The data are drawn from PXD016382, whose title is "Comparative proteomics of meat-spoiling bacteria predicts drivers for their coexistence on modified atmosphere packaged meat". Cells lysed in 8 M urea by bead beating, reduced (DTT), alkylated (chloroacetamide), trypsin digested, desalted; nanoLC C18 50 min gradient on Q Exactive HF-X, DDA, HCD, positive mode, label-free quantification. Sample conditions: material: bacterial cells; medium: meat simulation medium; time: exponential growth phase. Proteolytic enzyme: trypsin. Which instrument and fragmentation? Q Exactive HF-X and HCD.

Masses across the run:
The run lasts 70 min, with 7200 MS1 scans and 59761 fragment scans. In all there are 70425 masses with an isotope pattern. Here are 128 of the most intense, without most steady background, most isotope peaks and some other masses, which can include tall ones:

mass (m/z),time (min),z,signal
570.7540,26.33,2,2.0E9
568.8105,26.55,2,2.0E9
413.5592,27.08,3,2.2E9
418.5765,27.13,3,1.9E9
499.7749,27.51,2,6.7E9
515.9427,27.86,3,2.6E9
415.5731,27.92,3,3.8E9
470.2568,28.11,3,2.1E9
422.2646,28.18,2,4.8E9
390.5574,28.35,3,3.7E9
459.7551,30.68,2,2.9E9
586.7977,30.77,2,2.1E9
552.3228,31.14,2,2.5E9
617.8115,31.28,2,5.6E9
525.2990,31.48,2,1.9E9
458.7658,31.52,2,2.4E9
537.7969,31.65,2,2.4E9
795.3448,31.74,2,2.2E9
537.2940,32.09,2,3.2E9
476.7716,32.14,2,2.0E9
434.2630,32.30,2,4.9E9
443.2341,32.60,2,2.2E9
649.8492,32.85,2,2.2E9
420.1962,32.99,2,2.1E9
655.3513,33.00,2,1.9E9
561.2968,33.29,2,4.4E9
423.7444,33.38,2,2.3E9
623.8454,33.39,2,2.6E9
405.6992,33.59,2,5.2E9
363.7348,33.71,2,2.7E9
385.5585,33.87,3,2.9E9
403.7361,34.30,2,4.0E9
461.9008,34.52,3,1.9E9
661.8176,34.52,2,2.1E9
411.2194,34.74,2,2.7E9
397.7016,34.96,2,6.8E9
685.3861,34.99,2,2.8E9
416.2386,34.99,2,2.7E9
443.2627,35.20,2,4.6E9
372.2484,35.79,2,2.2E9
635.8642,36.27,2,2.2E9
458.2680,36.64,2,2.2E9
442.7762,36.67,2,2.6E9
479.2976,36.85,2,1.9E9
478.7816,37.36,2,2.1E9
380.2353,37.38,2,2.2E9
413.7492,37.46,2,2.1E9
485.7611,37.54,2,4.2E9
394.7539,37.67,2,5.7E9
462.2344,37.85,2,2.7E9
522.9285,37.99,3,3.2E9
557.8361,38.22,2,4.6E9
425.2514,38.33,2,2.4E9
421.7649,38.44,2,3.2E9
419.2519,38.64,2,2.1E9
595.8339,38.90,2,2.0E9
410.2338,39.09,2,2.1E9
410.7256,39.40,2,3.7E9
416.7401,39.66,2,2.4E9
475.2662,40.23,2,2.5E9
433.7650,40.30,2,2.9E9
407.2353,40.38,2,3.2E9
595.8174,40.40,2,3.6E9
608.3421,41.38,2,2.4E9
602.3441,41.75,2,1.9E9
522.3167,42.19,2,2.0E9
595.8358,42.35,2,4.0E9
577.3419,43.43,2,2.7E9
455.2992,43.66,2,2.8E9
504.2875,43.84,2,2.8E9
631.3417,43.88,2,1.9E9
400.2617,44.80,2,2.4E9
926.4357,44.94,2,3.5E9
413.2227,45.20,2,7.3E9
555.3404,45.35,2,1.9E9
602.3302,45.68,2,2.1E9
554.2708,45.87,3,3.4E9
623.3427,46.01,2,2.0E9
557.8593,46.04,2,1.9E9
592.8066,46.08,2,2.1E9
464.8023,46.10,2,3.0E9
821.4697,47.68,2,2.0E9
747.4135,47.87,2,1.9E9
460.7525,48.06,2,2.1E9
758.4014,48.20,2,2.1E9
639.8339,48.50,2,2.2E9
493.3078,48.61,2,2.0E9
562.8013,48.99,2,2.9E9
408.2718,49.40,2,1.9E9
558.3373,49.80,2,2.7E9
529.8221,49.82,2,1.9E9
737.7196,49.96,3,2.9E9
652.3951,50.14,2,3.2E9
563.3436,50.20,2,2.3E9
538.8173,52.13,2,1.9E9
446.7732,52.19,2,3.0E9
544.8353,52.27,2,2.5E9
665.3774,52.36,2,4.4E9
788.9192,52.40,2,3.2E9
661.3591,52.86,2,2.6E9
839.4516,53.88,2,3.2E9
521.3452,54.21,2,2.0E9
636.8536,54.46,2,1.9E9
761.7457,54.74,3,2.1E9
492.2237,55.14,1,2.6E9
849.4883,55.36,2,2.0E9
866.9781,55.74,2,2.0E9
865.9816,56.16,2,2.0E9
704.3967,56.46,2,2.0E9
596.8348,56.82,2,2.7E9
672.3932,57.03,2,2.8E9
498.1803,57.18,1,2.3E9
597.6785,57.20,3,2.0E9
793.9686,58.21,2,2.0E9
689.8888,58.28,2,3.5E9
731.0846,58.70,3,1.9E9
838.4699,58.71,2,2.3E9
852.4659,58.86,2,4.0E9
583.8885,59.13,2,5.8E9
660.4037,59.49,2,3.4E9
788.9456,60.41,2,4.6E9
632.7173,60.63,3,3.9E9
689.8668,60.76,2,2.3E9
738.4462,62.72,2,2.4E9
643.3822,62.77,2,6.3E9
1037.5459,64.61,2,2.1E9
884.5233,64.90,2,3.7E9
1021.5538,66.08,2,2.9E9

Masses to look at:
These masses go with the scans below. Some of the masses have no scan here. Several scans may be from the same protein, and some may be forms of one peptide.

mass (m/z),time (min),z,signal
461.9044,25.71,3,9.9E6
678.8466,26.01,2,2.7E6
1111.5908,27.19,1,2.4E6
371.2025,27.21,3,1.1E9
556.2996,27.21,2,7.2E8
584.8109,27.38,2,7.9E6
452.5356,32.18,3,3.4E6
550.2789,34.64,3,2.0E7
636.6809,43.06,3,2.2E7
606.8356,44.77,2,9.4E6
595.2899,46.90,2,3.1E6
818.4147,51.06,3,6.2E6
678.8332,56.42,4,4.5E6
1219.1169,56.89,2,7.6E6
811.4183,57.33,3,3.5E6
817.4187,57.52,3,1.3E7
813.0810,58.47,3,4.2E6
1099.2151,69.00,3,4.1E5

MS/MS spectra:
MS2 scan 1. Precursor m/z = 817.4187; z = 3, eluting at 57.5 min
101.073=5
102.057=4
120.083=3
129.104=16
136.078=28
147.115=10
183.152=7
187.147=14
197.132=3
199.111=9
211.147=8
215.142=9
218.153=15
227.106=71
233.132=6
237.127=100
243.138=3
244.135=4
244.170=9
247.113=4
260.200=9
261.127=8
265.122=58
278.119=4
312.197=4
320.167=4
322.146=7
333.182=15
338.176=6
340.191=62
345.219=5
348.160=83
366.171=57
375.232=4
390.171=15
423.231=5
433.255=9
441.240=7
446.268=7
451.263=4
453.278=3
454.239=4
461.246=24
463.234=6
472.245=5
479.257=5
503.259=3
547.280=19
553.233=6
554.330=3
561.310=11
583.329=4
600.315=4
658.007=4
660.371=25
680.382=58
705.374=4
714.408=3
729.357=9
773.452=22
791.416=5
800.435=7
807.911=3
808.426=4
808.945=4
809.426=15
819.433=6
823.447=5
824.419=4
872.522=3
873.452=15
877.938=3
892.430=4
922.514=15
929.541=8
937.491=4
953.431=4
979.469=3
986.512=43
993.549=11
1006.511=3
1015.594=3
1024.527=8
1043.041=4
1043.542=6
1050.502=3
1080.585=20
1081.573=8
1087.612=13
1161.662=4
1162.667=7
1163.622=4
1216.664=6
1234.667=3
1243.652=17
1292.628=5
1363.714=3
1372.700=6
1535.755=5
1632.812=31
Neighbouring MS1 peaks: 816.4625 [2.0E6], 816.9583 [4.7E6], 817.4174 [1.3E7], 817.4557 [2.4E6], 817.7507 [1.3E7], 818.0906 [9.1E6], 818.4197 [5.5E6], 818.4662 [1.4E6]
Marked peaks: 102.057 = imm. E, 129.104 = y1-18, 136.078 = imm. Y, 147.115 = y1, 183.152 = int. LP-28, 187.147 = int. TL-28, 197.132 = int. TL-18, 199.111 = int. PE-28, 211.147 = int. LP, 215.142 = int. TL, 218.153 = y2, 227.106 = int. PE, 233.132 = int. PY-28, 237.127 = a2, 243.138 = int. EL, 247.113 = b2-18, 261.127 = int. PY, 265.122 = b2, 312.197 = int. TLP, 322.146 = int. YSA, 333.182 = y3, 338.176 = a3, 340.191 = int. LPE, 348.160 = b3-18, 366.171 = b3, 390.171 = int. PYE, 441.240 = int. TLPE, 446.268 = y4, 451.263 = a4, 453.278 = int. LPEL, 461.246 = b4-18, 463.234 = int. PHID, 479.257 = b4, 503.259 = int. ELPY, 583.329 = y5, 600.315 = int. PELPY, 680.382 = y6, 729.357 = int. PELPYE, 791.416 = y7-18, 800.435 = b7-18, 807.911 = y14-18(2+), 809.426 = y7, 873.452 = y15(2+), 922.514 = y8, 986.512 = y17(2+), 993.549 = y9, 1043.041 = y18(2+), 1043.542 = y18(2+)+i, 1080.585 = y10, 1243.652 = y11, 1372.700 = y12, 1535.755 = y13, 1632.812 = y14
Peptide: TYTLPELPYEYSALEPHIDAK
Est. probability: 99%
From: Superoxide dismutase (CNY62_09125, A0A291KH79)

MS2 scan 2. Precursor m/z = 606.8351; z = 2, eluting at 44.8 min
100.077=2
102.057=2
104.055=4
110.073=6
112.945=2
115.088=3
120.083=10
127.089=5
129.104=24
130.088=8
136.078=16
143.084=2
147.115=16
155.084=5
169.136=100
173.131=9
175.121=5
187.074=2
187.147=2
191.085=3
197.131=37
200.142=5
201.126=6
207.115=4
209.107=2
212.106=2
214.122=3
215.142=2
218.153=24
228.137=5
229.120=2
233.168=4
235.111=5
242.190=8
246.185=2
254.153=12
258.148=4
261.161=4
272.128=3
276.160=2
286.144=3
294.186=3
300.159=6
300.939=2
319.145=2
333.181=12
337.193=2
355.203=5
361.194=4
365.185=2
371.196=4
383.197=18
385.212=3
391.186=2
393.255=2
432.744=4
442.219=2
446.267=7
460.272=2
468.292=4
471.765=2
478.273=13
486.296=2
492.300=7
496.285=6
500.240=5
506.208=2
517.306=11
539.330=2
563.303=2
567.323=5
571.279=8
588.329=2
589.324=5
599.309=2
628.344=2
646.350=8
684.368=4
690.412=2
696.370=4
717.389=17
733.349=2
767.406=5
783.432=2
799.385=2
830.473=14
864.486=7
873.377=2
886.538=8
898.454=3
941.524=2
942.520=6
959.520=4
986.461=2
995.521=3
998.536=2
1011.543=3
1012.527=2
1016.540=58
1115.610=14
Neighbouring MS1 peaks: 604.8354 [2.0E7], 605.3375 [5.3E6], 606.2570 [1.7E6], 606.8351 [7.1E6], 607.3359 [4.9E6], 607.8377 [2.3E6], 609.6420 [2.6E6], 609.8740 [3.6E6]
Marked peaks: 102.057 = imm. E, 129.104 = y1-18, 130.088 = y1-17, 147.115 = y1, 169.136 = a2, 187.074 = int. GE, 197.131 = b2, 200.142 = y2-18, 201.126 = y2-17, 218.153 = y2, 229.120 = int. ID, 254.153 = b3, 272.128 = int. AEA, 286.144 = int. VGE, 300.159 = int. GEL, 333.181 = y3, 355.203 = a4, 365.185 = b4-18, 371.196 = int. GELA, 383.197 = b4, 385.212 = int. LAEA, 446.267 = y4, 468.292 = a5, 478.273 = b5-18, 496.285 = b5, 517.306 = y5, 539.330 = a6, 567.323 = b6, 628.344 = y6-18, 646.350 = y6, 696.370 = b7, 717.389 = y7, 767.406 = b8, 830.473 = y8, 959.520 = y9, 995.521 = b10, 998.536 = y10-18, 1016.540 = y10, 1115.610 = y11
Peptide: PVGELAEAIDAK
Est. probability: 99%
From: Superoxide dismutase (CNY62_09125, A0A291KH79)

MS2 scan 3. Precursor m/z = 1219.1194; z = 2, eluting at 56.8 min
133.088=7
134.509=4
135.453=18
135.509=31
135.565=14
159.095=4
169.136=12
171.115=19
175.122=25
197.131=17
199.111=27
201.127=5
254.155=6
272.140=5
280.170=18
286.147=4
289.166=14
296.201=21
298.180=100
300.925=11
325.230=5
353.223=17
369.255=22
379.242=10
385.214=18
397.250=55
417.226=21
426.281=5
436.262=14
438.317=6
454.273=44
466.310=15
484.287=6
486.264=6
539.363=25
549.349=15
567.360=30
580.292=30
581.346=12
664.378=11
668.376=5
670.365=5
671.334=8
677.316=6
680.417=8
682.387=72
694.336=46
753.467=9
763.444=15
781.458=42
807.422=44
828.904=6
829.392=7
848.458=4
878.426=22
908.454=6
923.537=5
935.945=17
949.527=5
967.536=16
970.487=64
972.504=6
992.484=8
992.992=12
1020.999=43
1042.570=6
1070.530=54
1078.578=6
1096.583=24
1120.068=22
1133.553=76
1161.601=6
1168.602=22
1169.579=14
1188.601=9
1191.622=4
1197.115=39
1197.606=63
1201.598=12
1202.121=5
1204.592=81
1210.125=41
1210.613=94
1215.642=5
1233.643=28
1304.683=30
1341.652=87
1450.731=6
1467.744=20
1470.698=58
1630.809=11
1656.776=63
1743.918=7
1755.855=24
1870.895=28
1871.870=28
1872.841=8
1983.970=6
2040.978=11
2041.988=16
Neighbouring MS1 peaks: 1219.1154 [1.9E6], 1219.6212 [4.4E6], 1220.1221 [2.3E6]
Marked peaks: 159.095 = imm. W, 169.136 = int. PV-28, 171.115 = a2, 175.122 = y1, 197.131 = int. PV, 199.111 = b2, 272.140 = y2-17, 280.170 = b3-18, 289.166 = y2, 296.201 = int. PVV, 298.180 = b3, 353.223 = int. PVVG, 369.255 = a4, 379.242 = b4-18, 385.214 = int. VGID, 397.250 = b4, 417.226 = y3, 436.262 = b5-18, 454.273 = b5, 466.310 = int. PVVGI, 539.363 = a6, 549.349 = b6-18, 567.360 = b6, 580.292 = y4, 664.378 = b7-18, 671.334 = y10(2+), 677.316 = y5-17, 682.387 = b7, 694.336 = y5, 753.467 = a8, 763.444 = b8-18, 781.458 = b8, 807.422 = y6, 878.426 = y13(2+), 935.945 = y14(2+), 949.527 = b9-18, 967.536 = b9, 970.487 = y7, 992.484 = y15(2+), 992.992 = y15(2+)+i, 1020.999 = y16(2+), 1070.530 = y17(2+), 1078.578 = b10-18, 1096.583 = b10, 1120.068 = y18(2+), 1133.553 = y8, 1168.602 = y19(2+), 1204.592 = y9, 1210.613 = precursor-17(2+), 1215.642 = b11-18, 1233.643 = b11, 1304.683 = b12, 1341.652 = y10, 1467.744 = b13, 1470.698 = y11, 1630.809 = b14, 1656.776 = y12, 1755.855 = y13, 1983.970 = y15, 2040.978 = y16, 2041.988 = y16+i
Peptide: TPVVGIDVWEHAYYLNYQNR
Est. probability: 99%
From: Superoxide dismutase (CNY62_09125, A0A291KH79)

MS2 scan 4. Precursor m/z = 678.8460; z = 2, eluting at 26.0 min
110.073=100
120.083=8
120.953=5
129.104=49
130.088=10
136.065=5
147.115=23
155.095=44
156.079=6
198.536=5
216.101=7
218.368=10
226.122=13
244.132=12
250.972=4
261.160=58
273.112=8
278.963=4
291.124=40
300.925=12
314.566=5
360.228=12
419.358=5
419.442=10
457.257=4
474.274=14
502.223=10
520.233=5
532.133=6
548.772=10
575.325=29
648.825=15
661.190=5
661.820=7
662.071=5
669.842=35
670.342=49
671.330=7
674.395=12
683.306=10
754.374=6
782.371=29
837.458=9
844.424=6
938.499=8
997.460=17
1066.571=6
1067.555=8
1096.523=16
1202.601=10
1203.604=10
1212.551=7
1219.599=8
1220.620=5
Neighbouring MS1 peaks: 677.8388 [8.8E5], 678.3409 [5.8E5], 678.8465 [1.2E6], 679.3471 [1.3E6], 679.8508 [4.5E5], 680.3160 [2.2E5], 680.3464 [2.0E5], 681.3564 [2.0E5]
Marked peaks: 110.073 = imm. H, 129.104 = y1-18, 130.088 = y1-17, 147.115 = y1, 216.101 = int. TN, 244.132 = y2-17, 261.160 = y2, 273.112 = b2-18, 291.124 = b2, 360.228 = y3, 474.274 = y4, 502.223 = b4-18, 520.233 = b4, 548.772 = b9(2+), 575.325 = y5, 669.842 = precursor-18(2+), 670.342 = precursor-17(2+), 674.395 = y6, 683.306 = b5, 754.374 = a6, 782.371 = b6, 837.458 = y7, 938.499 = y8, 997.460 = b8, 1066.571 = y9, 1096.523 = b9, 1202.601 = y10-17, 1203.604 = y10-17+i
Peptide: HH[Oxidation]QTYVTNVNK
Est. probability: 50%
Next best: H[Oxidation]HQTYVTNVNK, probability 20%; anything else, probability 30%
From: Superoxide dismutase (CNY62_09125, A0A291KH79), if the peptide is right

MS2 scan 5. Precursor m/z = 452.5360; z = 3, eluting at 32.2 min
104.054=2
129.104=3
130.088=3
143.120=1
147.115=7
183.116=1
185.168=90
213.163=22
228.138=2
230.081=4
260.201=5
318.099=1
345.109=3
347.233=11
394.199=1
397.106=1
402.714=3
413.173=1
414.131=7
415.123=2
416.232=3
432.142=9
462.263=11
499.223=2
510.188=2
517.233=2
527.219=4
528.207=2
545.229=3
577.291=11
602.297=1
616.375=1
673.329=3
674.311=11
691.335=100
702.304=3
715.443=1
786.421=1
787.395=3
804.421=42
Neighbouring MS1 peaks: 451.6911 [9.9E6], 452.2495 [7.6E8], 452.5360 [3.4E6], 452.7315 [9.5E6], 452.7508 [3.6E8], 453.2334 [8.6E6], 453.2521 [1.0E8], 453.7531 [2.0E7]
Marked peaks: none
Peptide: unassigned

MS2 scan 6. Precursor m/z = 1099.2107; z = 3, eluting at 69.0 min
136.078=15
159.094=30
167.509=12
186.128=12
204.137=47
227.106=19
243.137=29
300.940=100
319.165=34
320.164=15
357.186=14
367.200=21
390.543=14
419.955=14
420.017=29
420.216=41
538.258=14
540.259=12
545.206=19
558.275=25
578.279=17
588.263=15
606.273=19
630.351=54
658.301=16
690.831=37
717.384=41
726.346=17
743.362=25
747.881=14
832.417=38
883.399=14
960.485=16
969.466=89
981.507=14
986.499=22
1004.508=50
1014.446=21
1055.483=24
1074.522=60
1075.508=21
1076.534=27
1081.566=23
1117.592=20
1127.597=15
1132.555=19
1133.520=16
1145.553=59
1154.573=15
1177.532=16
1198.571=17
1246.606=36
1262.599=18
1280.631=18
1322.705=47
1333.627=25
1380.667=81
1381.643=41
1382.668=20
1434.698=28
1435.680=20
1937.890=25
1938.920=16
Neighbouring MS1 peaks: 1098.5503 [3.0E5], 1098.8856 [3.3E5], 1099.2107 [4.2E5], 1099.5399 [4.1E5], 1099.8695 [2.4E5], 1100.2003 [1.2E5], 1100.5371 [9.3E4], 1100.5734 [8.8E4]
Marked peaks: 159.094 = imm. W, 204.137 = y2, 243.137 = int. EL, 319.165 = y3, 420.216 = y4, 578.279 = a6, 588.263 = b6-18, 606.273 = b6, 630.351 = y6, 658.301 = y13-18(2+), 717.384 = y7, 832.417 = y8, 960.485 = y9, 986.499 = b9-18, 1004.508 = b9, 1074.522 = y10, 1117.592 = b10, 1145.553 = y11, 1246.606 = y12, 1333.627 = y13, 1380.667 = y26(2+), 1434.698 = y14
Peptide: FGSGWAWLVLSN[Deamidated]GELEITSTANQDSPLTDGK picked at isotope +1
Est. probability: 85%
Next best: anything else, probability 15%
From: Superoxide dismutase (CNY62_09125, A0A291KH79)

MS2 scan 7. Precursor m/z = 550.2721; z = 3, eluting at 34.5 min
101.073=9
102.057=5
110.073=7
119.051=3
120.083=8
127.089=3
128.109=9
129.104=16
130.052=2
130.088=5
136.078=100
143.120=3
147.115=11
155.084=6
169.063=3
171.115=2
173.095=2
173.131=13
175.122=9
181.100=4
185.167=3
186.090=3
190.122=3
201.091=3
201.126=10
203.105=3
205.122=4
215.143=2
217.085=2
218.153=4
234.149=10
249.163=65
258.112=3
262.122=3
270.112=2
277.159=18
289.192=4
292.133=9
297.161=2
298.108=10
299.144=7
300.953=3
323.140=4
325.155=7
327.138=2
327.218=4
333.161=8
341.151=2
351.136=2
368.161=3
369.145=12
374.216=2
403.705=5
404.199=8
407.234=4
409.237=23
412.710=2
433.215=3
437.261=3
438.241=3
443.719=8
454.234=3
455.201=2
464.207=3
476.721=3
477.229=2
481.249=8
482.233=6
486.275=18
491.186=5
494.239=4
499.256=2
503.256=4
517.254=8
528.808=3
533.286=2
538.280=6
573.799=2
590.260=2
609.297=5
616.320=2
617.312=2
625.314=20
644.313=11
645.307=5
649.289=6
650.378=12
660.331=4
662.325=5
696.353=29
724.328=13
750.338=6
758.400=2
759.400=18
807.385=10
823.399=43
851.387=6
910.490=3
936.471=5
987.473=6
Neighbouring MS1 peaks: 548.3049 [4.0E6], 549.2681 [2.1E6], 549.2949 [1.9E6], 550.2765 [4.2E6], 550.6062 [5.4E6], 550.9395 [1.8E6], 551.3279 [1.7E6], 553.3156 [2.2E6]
Marked peaks: 101.073 = a1, 102.057 = imm. E, 110.073 = imm. H, 136.078 = imm. Y, 169.063 = b2-17, 175.122 = y1, 186.090 = b2, 205.122 = y3(2+), 258.112 = int. GEA, 298.108 = b3-17, 368.161 = b4-18, 369.145 = b4-17, 403.705 = y7-18(2+), 404.199 = y7-17(2+), 409.237 = y3, 412.710 = y7(2+), 455.201 = int. YYQ, 481.249 = b5-18, 482.233 = b5-17, 494.239 = y8(2+), 499.256 = b5, 538.280 = y4, 625.314 = y5, 644.313 = b6-18, 662.325 = b6, 696.353 = y6, 807.385 = y7-17, 987.473 = y8
Peptide: QGEALYYQASEPHR
Est. probability: 99%
From: Putative transcriptional regulatorCro/CI family (BTBSAS_10139, A0A1D2LEF7)

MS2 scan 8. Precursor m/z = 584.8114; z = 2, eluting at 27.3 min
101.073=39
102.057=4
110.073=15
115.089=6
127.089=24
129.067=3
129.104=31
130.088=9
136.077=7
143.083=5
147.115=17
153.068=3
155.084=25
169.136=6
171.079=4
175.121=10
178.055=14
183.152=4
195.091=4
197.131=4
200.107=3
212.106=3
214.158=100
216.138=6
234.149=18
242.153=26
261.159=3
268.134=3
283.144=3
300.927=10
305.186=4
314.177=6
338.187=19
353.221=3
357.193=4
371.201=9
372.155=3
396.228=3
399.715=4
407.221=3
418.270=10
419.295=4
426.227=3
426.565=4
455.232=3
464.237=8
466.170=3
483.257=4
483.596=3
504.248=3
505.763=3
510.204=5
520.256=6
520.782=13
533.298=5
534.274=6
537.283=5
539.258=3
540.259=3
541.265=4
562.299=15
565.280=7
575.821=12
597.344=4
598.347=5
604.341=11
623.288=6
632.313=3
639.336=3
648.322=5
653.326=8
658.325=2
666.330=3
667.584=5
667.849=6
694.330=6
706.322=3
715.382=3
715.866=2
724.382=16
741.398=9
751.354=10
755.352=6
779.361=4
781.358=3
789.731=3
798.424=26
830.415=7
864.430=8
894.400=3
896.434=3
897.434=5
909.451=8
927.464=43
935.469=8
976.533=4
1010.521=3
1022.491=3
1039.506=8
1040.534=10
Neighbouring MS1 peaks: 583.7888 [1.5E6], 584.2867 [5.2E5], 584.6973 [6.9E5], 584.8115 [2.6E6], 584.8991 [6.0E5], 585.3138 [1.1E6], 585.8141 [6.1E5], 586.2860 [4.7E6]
Marked peaks: 101.073 = a1, 102.057 = imm. E, 110.073 = imm. H, 129.067 = b1, 129.104 = y1-18, 130.088 = y1-17, 147.115 = y1, 195.091 = int. GH, 214.158 = a2, 216.138 = y2-18, 234.149 = y2, 242.153 = b2, 283.144 = b5(2+), 305.186 = y3, 371.201 = y7(2+), 399.715 = y8(2+), 418.270 = y4, 455.232 = y9-18(2+), 464.237 = y9(2+), 520.782 = y10(2+), 533.298 = y5, 537.283 = a5, 565.280 = b5, 604.341 = y6, 724.382 = y7-17, 741.398 = y7, 751.354 = b7, 798.424 = y8, 864.430 = b8, 909.451 = y9-18, 927.464 = y9, 935.469 = b9, 1022.491 = b10
Peptide: [Carbamidomethyl]-ALEGHADLASK
Est. probability: 80%
Next best: anything else, probability 20%
From: Superoxide dismutase (CNY62_09125, A0A291KH79), if the peptide is right

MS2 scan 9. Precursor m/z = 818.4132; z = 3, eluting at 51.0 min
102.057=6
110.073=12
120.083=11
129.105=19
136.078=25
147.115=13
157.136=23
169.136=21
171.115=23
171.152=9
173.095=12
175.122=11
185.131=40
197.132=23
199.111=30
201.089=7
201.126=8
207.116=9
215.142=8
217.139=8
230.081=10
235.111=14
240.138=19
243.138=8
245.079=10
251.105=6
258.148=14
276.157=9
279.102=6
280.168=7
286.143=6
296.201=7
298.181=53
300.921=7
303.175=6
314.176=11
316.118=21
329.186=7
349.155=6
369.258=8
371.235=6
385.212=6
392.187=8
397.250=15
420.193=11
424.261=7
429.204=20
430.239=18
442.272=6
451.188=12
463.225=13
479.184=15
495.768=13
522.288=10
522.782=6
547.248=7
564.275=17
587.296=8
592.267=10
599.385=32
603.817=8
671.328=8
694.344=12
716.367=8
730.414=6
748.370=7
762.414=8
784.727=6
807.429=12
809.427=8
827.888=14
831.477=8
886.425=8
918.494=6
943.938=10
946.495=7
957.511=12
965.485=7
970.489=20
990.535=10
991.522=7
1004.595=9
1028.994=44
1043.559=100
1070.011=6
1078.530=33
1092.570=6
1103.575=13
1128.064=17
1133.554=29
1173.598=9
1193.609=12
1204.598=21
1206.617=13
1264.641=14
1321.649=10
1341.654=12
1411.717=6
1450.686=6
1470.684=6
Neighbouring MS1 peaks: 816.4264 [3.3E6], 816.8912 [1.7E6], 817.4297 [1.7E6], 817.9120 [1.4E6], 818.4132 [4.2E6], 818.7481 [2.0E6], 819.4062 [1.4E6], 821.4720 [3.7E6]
Against scan 3, the neutral mass is about 15.99 Da heavier. The peaks in common include scan 3's y1, y5, y6, y7, y8, y9, y10 and y10(2+). Moved by the same mass, divided by the ion's charge: scan 3's y13(2+) to 886.425, y14(2+) to 943.938, y16(2+) to 1028.994, y17(2+) to 1078.530, y18(2+) to 1128.064.
Marked peaks: 102.057 = imm. E, 110.073 = imm. H, 136.078 = imm. Y, 171.115 = a2, 175.122 = y1, 199.111 = b2, 280.168 = b3-18, 286.143 = int. GID, 296.201 = int. PVV, 298.181 = b3, 369.258 = a4, 385.212 = int. VGID, 397.250 = b4, 671.328 = y10(2+), 694.344 = y5, 784.727 = y19(3+), 807.429 = y6, 827.888 = y12-18(2+), 886.425 = y13(2+), 943.938 = y14(2+), 970.489 = y7, 1028.994 = y16(2+), 1070.011 = y17-17(2+), 1078.530 = y17(2+), 1128.064 = y18(2+), 1133.554 = y8, 1204.598 = y9, 1341.654 = y10
Peptide: TPVVGIDVW[Oxidation]EHAYYLNYQNR
Est. probability: 70%
Next best: anything else, probability 30%
From: Superoxide dismutase (CNY62_09125, A0A291KH79), if the peptide is right

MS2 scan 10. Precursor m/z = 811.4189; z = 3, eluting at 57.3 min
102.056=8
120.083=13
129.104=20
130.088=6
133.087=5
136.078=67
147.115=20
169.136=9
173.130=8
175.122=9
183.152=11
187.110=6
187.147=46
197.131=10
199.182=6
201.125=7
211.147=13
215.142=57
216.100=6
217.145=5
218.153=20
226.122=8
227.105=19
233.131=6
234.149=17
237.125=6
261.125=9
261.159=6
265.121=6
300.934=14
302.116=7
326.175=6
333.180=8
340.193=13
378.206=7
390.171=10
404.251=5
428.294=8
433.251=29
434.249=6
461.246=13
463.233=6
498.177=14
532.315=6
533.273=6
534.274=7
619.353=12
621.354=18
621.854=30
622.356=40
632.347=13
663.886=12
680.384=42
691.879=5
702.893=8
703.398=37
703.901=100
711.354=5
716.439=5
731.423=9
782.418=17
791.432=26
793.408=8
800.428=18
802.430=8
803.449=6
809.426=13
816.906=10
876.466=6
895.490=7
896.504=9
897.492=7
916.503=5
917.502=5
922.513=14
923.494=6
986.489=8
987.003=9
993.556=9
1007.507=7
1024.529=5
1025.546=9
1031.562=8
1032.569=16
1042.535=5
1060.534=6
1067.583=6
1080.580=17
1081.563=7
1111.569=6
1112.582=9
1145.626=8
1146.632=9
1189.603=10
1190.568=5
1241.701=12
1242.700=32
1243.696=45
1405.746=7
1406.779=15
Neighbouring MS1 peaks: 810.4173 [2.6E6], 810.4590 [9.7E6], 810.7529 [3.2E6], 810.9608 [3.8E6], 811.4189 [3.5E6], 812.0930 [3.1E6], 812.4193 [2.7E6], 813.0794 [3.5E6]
Against scan 1, this peptide measures about 18.00 Da lighter. The peaks in common include scan 1's y1, y2, y3, y6, y7, y8, y9 and y10. Shifted by that mass: that scan's b4 to 461.246.
Marked peaks: 102.056 = imm. E, 129.104 = y1-18, 130.088 = y1-17, 136.078 = imm. Y, 147.115 = y1, 201.125 = y2-17, 218.153 = y2, 237.125 = a2, 265.121 = b2, 333.180 = y3, 340.193 = int. LPE, 390.171 = int. PYE, 433.251 = a4, 461.246 = b4, 463.233 = int. PHID, 534.274 = int. PHIDA, 680.384 = y6, 782.418 = b7-18, 800.428 = b7, 809.426 = y7, 816.906 = y14(2+), 897.492 = b8, 922.513 = y8, 986.489 = y17(2+), 993.556 = y9, 1042.535 = b9-18, 1060.534 = b9, 1080.580 = y10, 1189.603 = b10
Peptide: TYT[Dehydrated]LPELPYEYSALEPHIDAK
Est. probability: 70%
Next best: TYTLPE[Dehydrated]LPYEYSALEPHIDAK, probability 15%; anything else, probability 15%
From: Superoxide dismutase (CNY62_09125, A0A291KH79)

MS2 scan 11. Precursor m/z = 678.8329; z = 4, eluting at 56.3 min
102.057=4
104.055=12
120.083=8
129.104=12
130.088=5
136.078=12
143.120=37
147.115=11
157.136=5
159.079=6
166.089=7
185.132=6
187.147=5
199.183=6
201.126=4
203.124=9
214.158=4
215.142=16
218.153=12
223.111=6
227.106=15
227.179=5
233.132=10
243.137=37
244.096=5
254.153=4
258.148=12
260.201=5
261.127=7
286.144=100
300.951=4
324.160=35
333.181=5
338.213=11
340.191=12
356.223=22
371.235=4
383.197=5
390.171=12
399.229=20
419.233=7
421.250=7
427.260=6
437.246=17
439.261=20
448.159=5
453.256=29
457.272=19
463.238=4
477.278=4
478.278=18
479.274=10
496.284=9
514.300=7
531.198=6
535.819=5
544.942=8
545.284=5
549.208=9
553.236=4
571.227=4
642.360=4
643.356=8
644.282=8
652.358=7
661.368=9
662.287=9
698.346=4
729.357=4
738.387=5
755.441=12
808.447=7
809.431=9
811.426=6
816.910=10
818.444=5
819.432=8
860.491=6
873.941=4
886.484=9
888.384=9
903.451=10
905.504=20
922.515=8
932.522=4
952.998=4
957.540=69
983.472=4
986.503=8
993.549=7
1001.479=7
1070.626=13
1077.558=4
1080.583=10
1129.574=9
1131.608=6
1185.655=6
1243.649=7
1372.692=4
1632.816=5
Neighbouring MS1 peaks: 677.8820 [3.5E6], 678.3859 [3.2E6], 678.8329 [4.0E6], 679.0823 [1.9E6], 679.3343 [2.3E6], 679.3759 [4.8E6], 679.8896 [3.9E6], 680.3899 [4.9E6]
Compared with scan 1, the neutral mass is about 262.07 Da heavier. Recurring here: that scan's y7, y8, y9, y10, y11, y12, y14 and y17(2+).
Marked peaks: 102.057 = imm. E, 104.055 = imm. M, 129.104 = y1-18, 130.088 = y1-17, 136.078 = imm. Y, 147.115 = y1, 201.126 = y2-17, 218.153 = y2, 333.181 = y3, 544.942 = y14(3+), 809.431 = y7, 816.910 = y14(2+), 922.515 = y8, 986.503 = y17(2+), 993.549 = y9, 1080.583 = y10, 1243.649 = y11, 1372.692 = y12, 1632.816 = y14
Peptide: MMTYTLPELPYEYSALEPHIDAK
Est. probability: 90%
From: Superoxide dismutase (CNY62_09125, A0A291KH79)
Looks chimeric with: KIGVDEIMAGDPGVFQVMK (3+), giving 652.358 = y5, 755.441 = b7, 808.447 = y7, 886.484 = b8, 905.504 = y8, 1077.558 = y10, 1129.574 = b11

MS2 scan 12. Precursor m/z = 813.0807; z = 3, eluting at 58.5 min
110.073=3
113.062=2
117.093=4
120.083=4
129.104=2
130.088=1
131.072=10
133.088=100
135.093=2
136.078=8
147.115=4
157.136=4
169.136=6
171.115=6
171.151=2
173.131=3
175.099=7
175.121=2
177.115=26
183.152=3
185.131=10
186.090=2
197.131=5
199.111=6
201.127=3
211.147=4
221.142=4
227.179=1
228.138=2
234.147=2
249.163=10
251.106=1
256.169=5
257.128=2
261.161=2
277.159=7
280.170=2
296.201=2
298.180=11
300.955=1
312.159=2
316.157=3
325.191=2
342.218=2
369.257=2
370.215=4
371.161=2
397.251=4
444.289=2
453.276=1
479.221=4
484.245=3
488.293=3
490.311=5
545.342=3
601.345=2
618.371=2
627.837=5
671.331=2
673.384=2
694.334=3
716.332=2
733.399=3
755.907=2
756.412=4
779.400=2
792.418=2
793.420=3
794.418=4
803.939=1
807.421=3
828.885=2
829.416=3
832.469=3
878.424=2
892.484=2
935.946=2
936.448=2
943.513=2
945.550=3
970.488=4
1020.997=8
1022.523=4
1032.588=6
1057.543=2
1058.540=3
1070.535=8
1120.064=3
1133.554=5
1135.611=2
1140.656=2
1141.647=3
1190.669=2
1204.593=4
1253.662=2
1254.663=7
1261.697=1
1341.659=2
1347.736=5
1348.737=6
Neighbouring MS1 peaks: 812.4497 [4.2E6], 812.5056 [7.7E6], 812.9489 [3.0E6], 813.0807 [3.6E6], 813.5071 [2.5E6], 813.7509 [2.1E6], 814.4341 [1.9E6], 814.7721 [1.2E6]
The same neutral mass as scan 3, in a different charge state, but 2 min later. The peaks in common include that scan's y9, y10, y10(2+), y13(2+), y14(2+), y16(2+), y17(2+) and y18(2+).
Marked peaks: 110.073 = imm. H, 136.078 = imm. Y, 171.115 = a2, 175.121 = y1, 199.111 = b2, 280.170 = b3-18, 298.180 = b3, 369.257 = a4, 397.251 = b4, 671.331 = y10(2+), 694.334 = y5, 779.400 = y19(3+), 807.421 = y6, 828.885 = y12(2+), 878.424 = y13(2+), 935.946 = y14(2+), 936.448 = y14(2+)+i, 970.488 = y7, 1020.997 = y16(2+), 1070.535 = y17(2+), 1120.064 = y18(2+), 1133.554 = y8, 1204.593 = y9, 1341.659 = y10
Peptide: TPVVGIDVWEHAYYLNYQNR
Est. probability: 99%
From: Superoxide dismutase (CNY62_09125, A0A291KH79)

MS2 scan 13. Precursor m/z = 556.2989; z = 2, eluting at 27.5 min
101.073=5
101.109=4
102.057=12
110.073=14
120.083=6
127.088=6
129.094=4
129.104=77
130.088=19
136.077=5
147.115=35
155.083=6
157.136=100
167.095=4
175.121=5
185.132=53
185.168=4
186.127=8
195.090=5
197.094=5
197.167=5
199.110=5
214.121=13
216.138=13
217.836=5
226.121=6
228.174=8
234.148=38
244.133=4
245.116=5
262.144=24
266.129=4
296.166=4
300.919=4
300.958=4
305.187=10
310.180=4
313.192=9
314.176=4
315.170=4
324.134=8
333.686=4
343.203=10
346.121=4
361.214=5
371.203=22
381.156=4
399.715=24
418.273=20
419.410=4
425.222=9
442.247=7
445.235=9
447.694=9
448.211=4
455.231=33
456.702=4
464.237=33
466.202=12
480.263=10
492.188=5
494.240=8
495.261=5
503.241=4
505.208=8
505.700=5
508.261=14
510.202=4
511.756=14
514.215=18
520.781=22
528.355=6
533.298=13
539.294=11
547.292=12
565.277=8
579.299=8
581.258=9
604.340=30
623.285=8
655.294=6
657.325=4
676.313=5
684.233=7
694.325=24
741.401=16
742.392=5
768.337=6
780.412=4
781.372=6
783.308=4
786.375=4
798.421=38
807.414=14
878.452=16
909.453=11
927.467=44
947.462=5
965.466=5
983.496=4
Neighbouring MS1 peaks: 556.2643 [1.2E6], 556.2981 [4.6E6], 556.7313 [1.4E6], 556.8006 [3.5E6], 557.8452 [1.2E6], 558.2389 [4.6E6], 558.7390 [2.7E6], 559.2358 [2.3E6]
Marked peaks: 101.109 = imm. K, 102.057 = imm. E, 110.073 = imm. H, 129.104 = y1-18, 130.088 = y1-17, 147.115 = y1, 157.136 = a2, 167.095 = int. GH-28, 185.132 = b2, 195.090 = int. GH, 216.138 = y2-18, 234.148 = y2, 266.129 = int. GHA, 296.166 = b3-18, 305.187 = y3, 314.176 = b3, 324.134 = int. EGH, 371.203 = y7(2+), 381.156 = int. GHAD, 399.715 = y8(2+), 418.273 = y4, 455.231 = y9-18(2+), 464.237 = y9(2+), 480.263 = a5, 508.261 = b5, 520.781 = y10(2+), 533.298 = y5, 547.292 = precursor-18(2+), 579.299 = b6, 604.340 = y6, 676.313 = b7-18, 694.325 = b7, 741.401 = y7, 780.412 = y8-18, 798.421 = y8, 807.414 = b8, 878.452 = b9, 909.453 = y9-18, 927.467 = y9, 947.462 = b10-18
Peptide: ALEGHADLASK
Est. probability: 99%
From: Superoxide dismutase (CNY62_09125, A0A291KH79)

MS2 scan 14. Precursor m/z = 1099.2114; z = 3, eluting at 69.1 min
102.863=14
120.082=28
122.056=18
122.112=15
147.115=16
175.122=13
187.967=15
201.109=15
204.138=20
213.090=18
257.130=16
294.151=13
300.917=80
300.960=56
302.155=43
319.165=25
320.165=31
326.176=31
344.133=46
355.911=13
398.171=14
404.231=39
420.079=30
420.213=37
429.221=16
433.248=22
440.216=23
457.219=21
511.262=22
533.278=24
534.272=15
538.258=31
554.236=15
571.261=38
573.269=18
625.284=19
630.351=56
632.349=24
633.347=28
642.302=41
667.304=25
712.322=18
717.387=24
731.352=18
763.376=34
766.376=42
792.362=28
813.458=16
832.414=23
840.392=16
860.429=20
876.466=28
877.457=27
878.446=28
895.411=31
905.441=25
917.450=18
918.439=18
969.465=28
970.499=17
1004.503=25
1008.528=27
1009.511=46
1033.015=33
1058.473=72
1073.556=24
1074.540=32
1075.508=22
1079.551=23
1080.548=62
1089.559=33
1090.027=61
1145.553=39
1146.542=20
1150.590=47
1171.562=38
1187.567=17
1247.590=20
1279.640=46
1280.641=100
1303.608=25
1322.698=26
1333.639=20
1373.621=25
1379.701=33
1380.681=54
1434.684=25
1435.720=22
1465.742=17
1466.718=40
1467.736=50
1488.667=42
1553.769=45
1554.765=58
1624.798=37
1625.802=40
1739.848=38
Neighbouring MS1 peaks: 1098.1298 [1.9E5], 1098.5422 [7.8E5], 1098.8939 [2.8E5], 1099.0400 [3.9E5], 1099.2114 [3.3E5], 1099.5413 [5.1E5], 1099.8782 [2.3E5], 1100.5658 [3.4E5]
Marked peaks: 120.082 = imm. F, 147.115 = y1, 204.138 = y2, 319.165 = y3, 420.213 = y4, 630.351 = y6, 717.387 = y7, 792.362 = b7, 832.414 = y8, 905.441 = b8, 1004.503 = b9, 1145.553 = y11, 1333.639 = y13, 1380.681 = y26(2+), 1434.684 = y14
Peptide: FGSGWAWLVLSN[Deamidated]GELEITSTANQDSPLTDGK picked at isotope +1
Est. probability: 80%
Next best: FGSGWAWLVLSNGELEITSTAN[Deamidated]QDSPLTDGK picked at isotope +1, probability 5%; anything else, probability 15%
From: Superoxide dismutase (CNY62_09125, A0A291KH79)

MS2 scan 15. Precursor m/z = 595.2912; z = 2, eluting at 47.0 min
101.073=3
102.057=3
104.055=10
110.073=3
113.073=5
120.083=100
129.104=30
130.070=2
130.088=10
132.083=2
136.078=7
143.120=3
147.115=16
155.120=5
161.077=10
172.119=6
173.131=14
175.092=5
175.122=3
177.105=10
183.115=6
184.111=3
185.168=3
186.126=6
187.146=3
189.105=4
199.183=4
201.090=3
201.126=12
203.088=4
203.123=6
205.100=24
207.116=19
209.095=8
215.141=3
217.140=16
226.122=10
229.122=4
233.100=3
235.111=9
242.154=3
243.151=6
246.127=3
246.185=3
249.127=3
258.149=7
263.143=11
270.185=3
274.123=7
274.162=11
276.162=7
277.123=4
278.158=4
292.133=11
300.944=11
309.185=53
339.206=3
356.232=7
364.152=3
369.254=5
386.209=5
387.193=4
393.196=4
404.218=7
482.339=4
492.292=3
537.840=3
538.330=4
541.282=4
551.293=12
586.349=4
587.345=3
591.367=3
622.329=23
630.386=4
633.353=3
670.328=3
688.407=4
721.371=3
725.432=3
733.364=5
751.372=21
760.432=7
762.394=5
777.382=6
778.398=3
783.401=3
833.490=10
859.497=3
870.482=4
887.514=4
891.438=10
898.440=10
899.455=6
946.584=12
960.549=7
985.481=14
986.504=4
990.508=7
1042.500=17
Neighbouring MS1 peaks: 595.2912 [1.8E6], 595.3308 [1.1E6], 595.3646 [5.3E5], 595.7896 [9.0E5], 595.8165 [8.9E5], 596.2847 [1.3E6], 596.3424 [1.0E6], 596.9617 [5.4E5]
Marked peaks: 101.073 = imm. Q, 102.057 = imm. E, 120.083 = imm. F, 129.104 = y1-18, 130.088 = y1-17, 147.115 = y1, 177.105 = a2, 205.100 = b2, 258.149 = y2-18, 274.123 = b3-18, 276.162 = y2, 292.133 = b3, 386.209 = y3-18, 387.193 = y3-17, 404.218 = y3, 551.293 = y4, 622.329 = y5, 733.364 = y6-18, 751.372 = y6, 898.440 = y7, 985.481 = y8, 1042.500 = y9
Peptide: FGSFEAFQEK
Est. probability: 99%
From: Superoxide dismutase (CNY62_09125, A0A291KH79)

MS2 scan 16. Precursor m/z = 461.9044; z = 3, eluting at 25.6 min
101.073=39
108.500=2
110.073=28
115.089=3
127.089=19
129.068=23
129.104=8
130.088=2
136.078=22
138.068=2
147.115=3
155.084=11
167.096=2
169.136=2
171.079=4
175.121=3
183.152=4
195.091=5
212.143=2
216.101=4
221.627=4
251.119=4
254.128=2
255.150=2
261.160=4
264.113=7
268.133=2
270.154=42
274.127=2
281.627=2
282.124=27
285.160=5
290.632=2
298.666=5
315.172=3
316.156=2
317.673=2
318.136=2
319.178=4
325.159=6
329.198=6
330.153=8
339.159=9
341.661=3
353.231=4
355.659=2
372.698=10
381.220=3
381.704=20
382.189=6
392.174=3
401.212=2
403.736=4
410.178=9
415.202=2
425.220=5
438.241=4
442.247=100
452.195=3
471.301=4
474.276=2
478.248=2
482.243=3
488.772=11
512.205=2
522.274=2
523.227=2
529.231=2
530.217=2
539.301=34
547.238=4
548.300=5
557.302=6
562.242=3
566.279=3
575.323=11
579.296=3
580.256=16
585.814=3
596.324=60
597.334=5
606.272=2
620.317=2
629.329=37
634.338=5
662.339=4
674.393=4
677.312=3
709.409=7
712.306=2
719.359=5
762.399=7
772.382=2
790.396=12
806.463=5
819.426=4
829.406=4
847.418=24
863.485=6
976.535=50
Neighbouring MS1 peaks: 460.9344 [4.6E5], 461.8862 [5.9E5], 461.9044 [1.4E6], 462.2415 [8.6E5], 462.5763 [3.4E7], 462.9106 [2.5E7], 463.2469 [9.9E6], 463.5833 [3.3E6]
Marked peaks: 101.073 = imm. Q, 110.073 = imm. H, 129.104 = y1-18, 130.088 = y1-17, 136.078 = imm. Y, 147.115 = y1, 261.160 = y2, 274.127 = b4(2+), 318.136 = b2, 355.659 = b5(2+), 474.276 = y4, 529.231 = b4-18, 530.217 = b4-17, 575.323 = y5, 674.393 = y6
Peptide: [Carbamyl]-HHQTYVTNVNK
Est. probability: 30%
Next best: anything else, probability 70%
From: Superoxide dismutase (CNY62_09125, A0A291KH79), if the peptide is right

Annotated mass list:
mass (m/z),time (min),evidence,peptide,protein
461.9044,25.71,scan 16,[Carbamyl]-HHQTYVTNVNK (only a guess),"Superoxide dismutase (A0A291KH79), if the peptide is right"
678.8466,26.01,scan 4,HH[Oxidation]QTYVTNVNK (uncertain),"Superoxide dismutase (A0A291KH79), if the peptide is right"
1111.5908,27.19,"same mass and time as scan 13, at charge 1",ALEGHADLASK,Superoxide dismutase (A0A291KH79)
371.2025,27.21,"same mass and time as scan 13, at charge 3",ALEGHADLASK,Superoxide dismutase (A0A291KH79)
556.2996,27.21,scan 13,ALEGHADLASK,Superoxide dismutase (A0A291KH79)
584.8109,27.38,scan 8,[Carbamidomethyl]-ALEGHADLASK (uncertain),"Superoxide dismutase (A0A291KH79), if the peptide is right"
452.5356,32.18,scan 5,unassigned,-
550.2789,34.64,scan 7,QGEALYYQASEPHR,Putative transcriptional regulatorCro/CI family (A0A1D2LEF7)
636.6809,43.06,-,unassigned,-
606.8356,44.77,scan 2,PVGELAEAIDAK,Superoxide dismutase (A0A291KH79)
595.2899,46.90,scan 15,FGSFEAFQEK,Superoxide dismutase (A0A291KH79)
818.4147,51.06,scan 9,TPVVGIDVW[Oxidation]EHAYYLNYQNR (uncertain),"Superoxide dismutase (A0A291KH79), if the peptide is right"
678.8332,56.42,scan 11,MMTYTLPELPYEYSALEPHIDAK,Superoxide dismutase (A0A291KH79)
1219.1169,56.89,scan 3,TPVVGIDVWEHAYYLNYQNR,Superoxide dismutase (A0A291KH79)
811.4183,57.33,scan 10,TYT[Dehydrated]LPELPYEYSALEPHIDAK (site uncertain),Superoxide dismutase (A0A291KH79)
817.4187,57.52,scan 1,TYTLPELPYEYSALEPHIDAK,Superoxide dismutase (A0A291KH79)
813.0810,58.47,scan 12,TPVVGIDVWEHAYYLNYQNR,Superoxide dismutase (A0A291KH79)
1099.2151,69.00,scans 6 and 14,FGSGWAWLVLSN[Deamidated]GELEITSTANQDSPLTDGK picked at isotope +1,Superoxide dismutase (A0A291KH79)

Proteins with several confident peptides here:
- Scans 1, 2, 3, 6, 10, 11, 12, 13, 14 and 15: 7 peptides of Superoxide dismutase (CNY62_09125, A0A291KH79). These scans cover residues 1-23, 43-53, 98-119 and 128-178 of its 203 residues. Scans 4, 8, 9 and 16 may belong here too.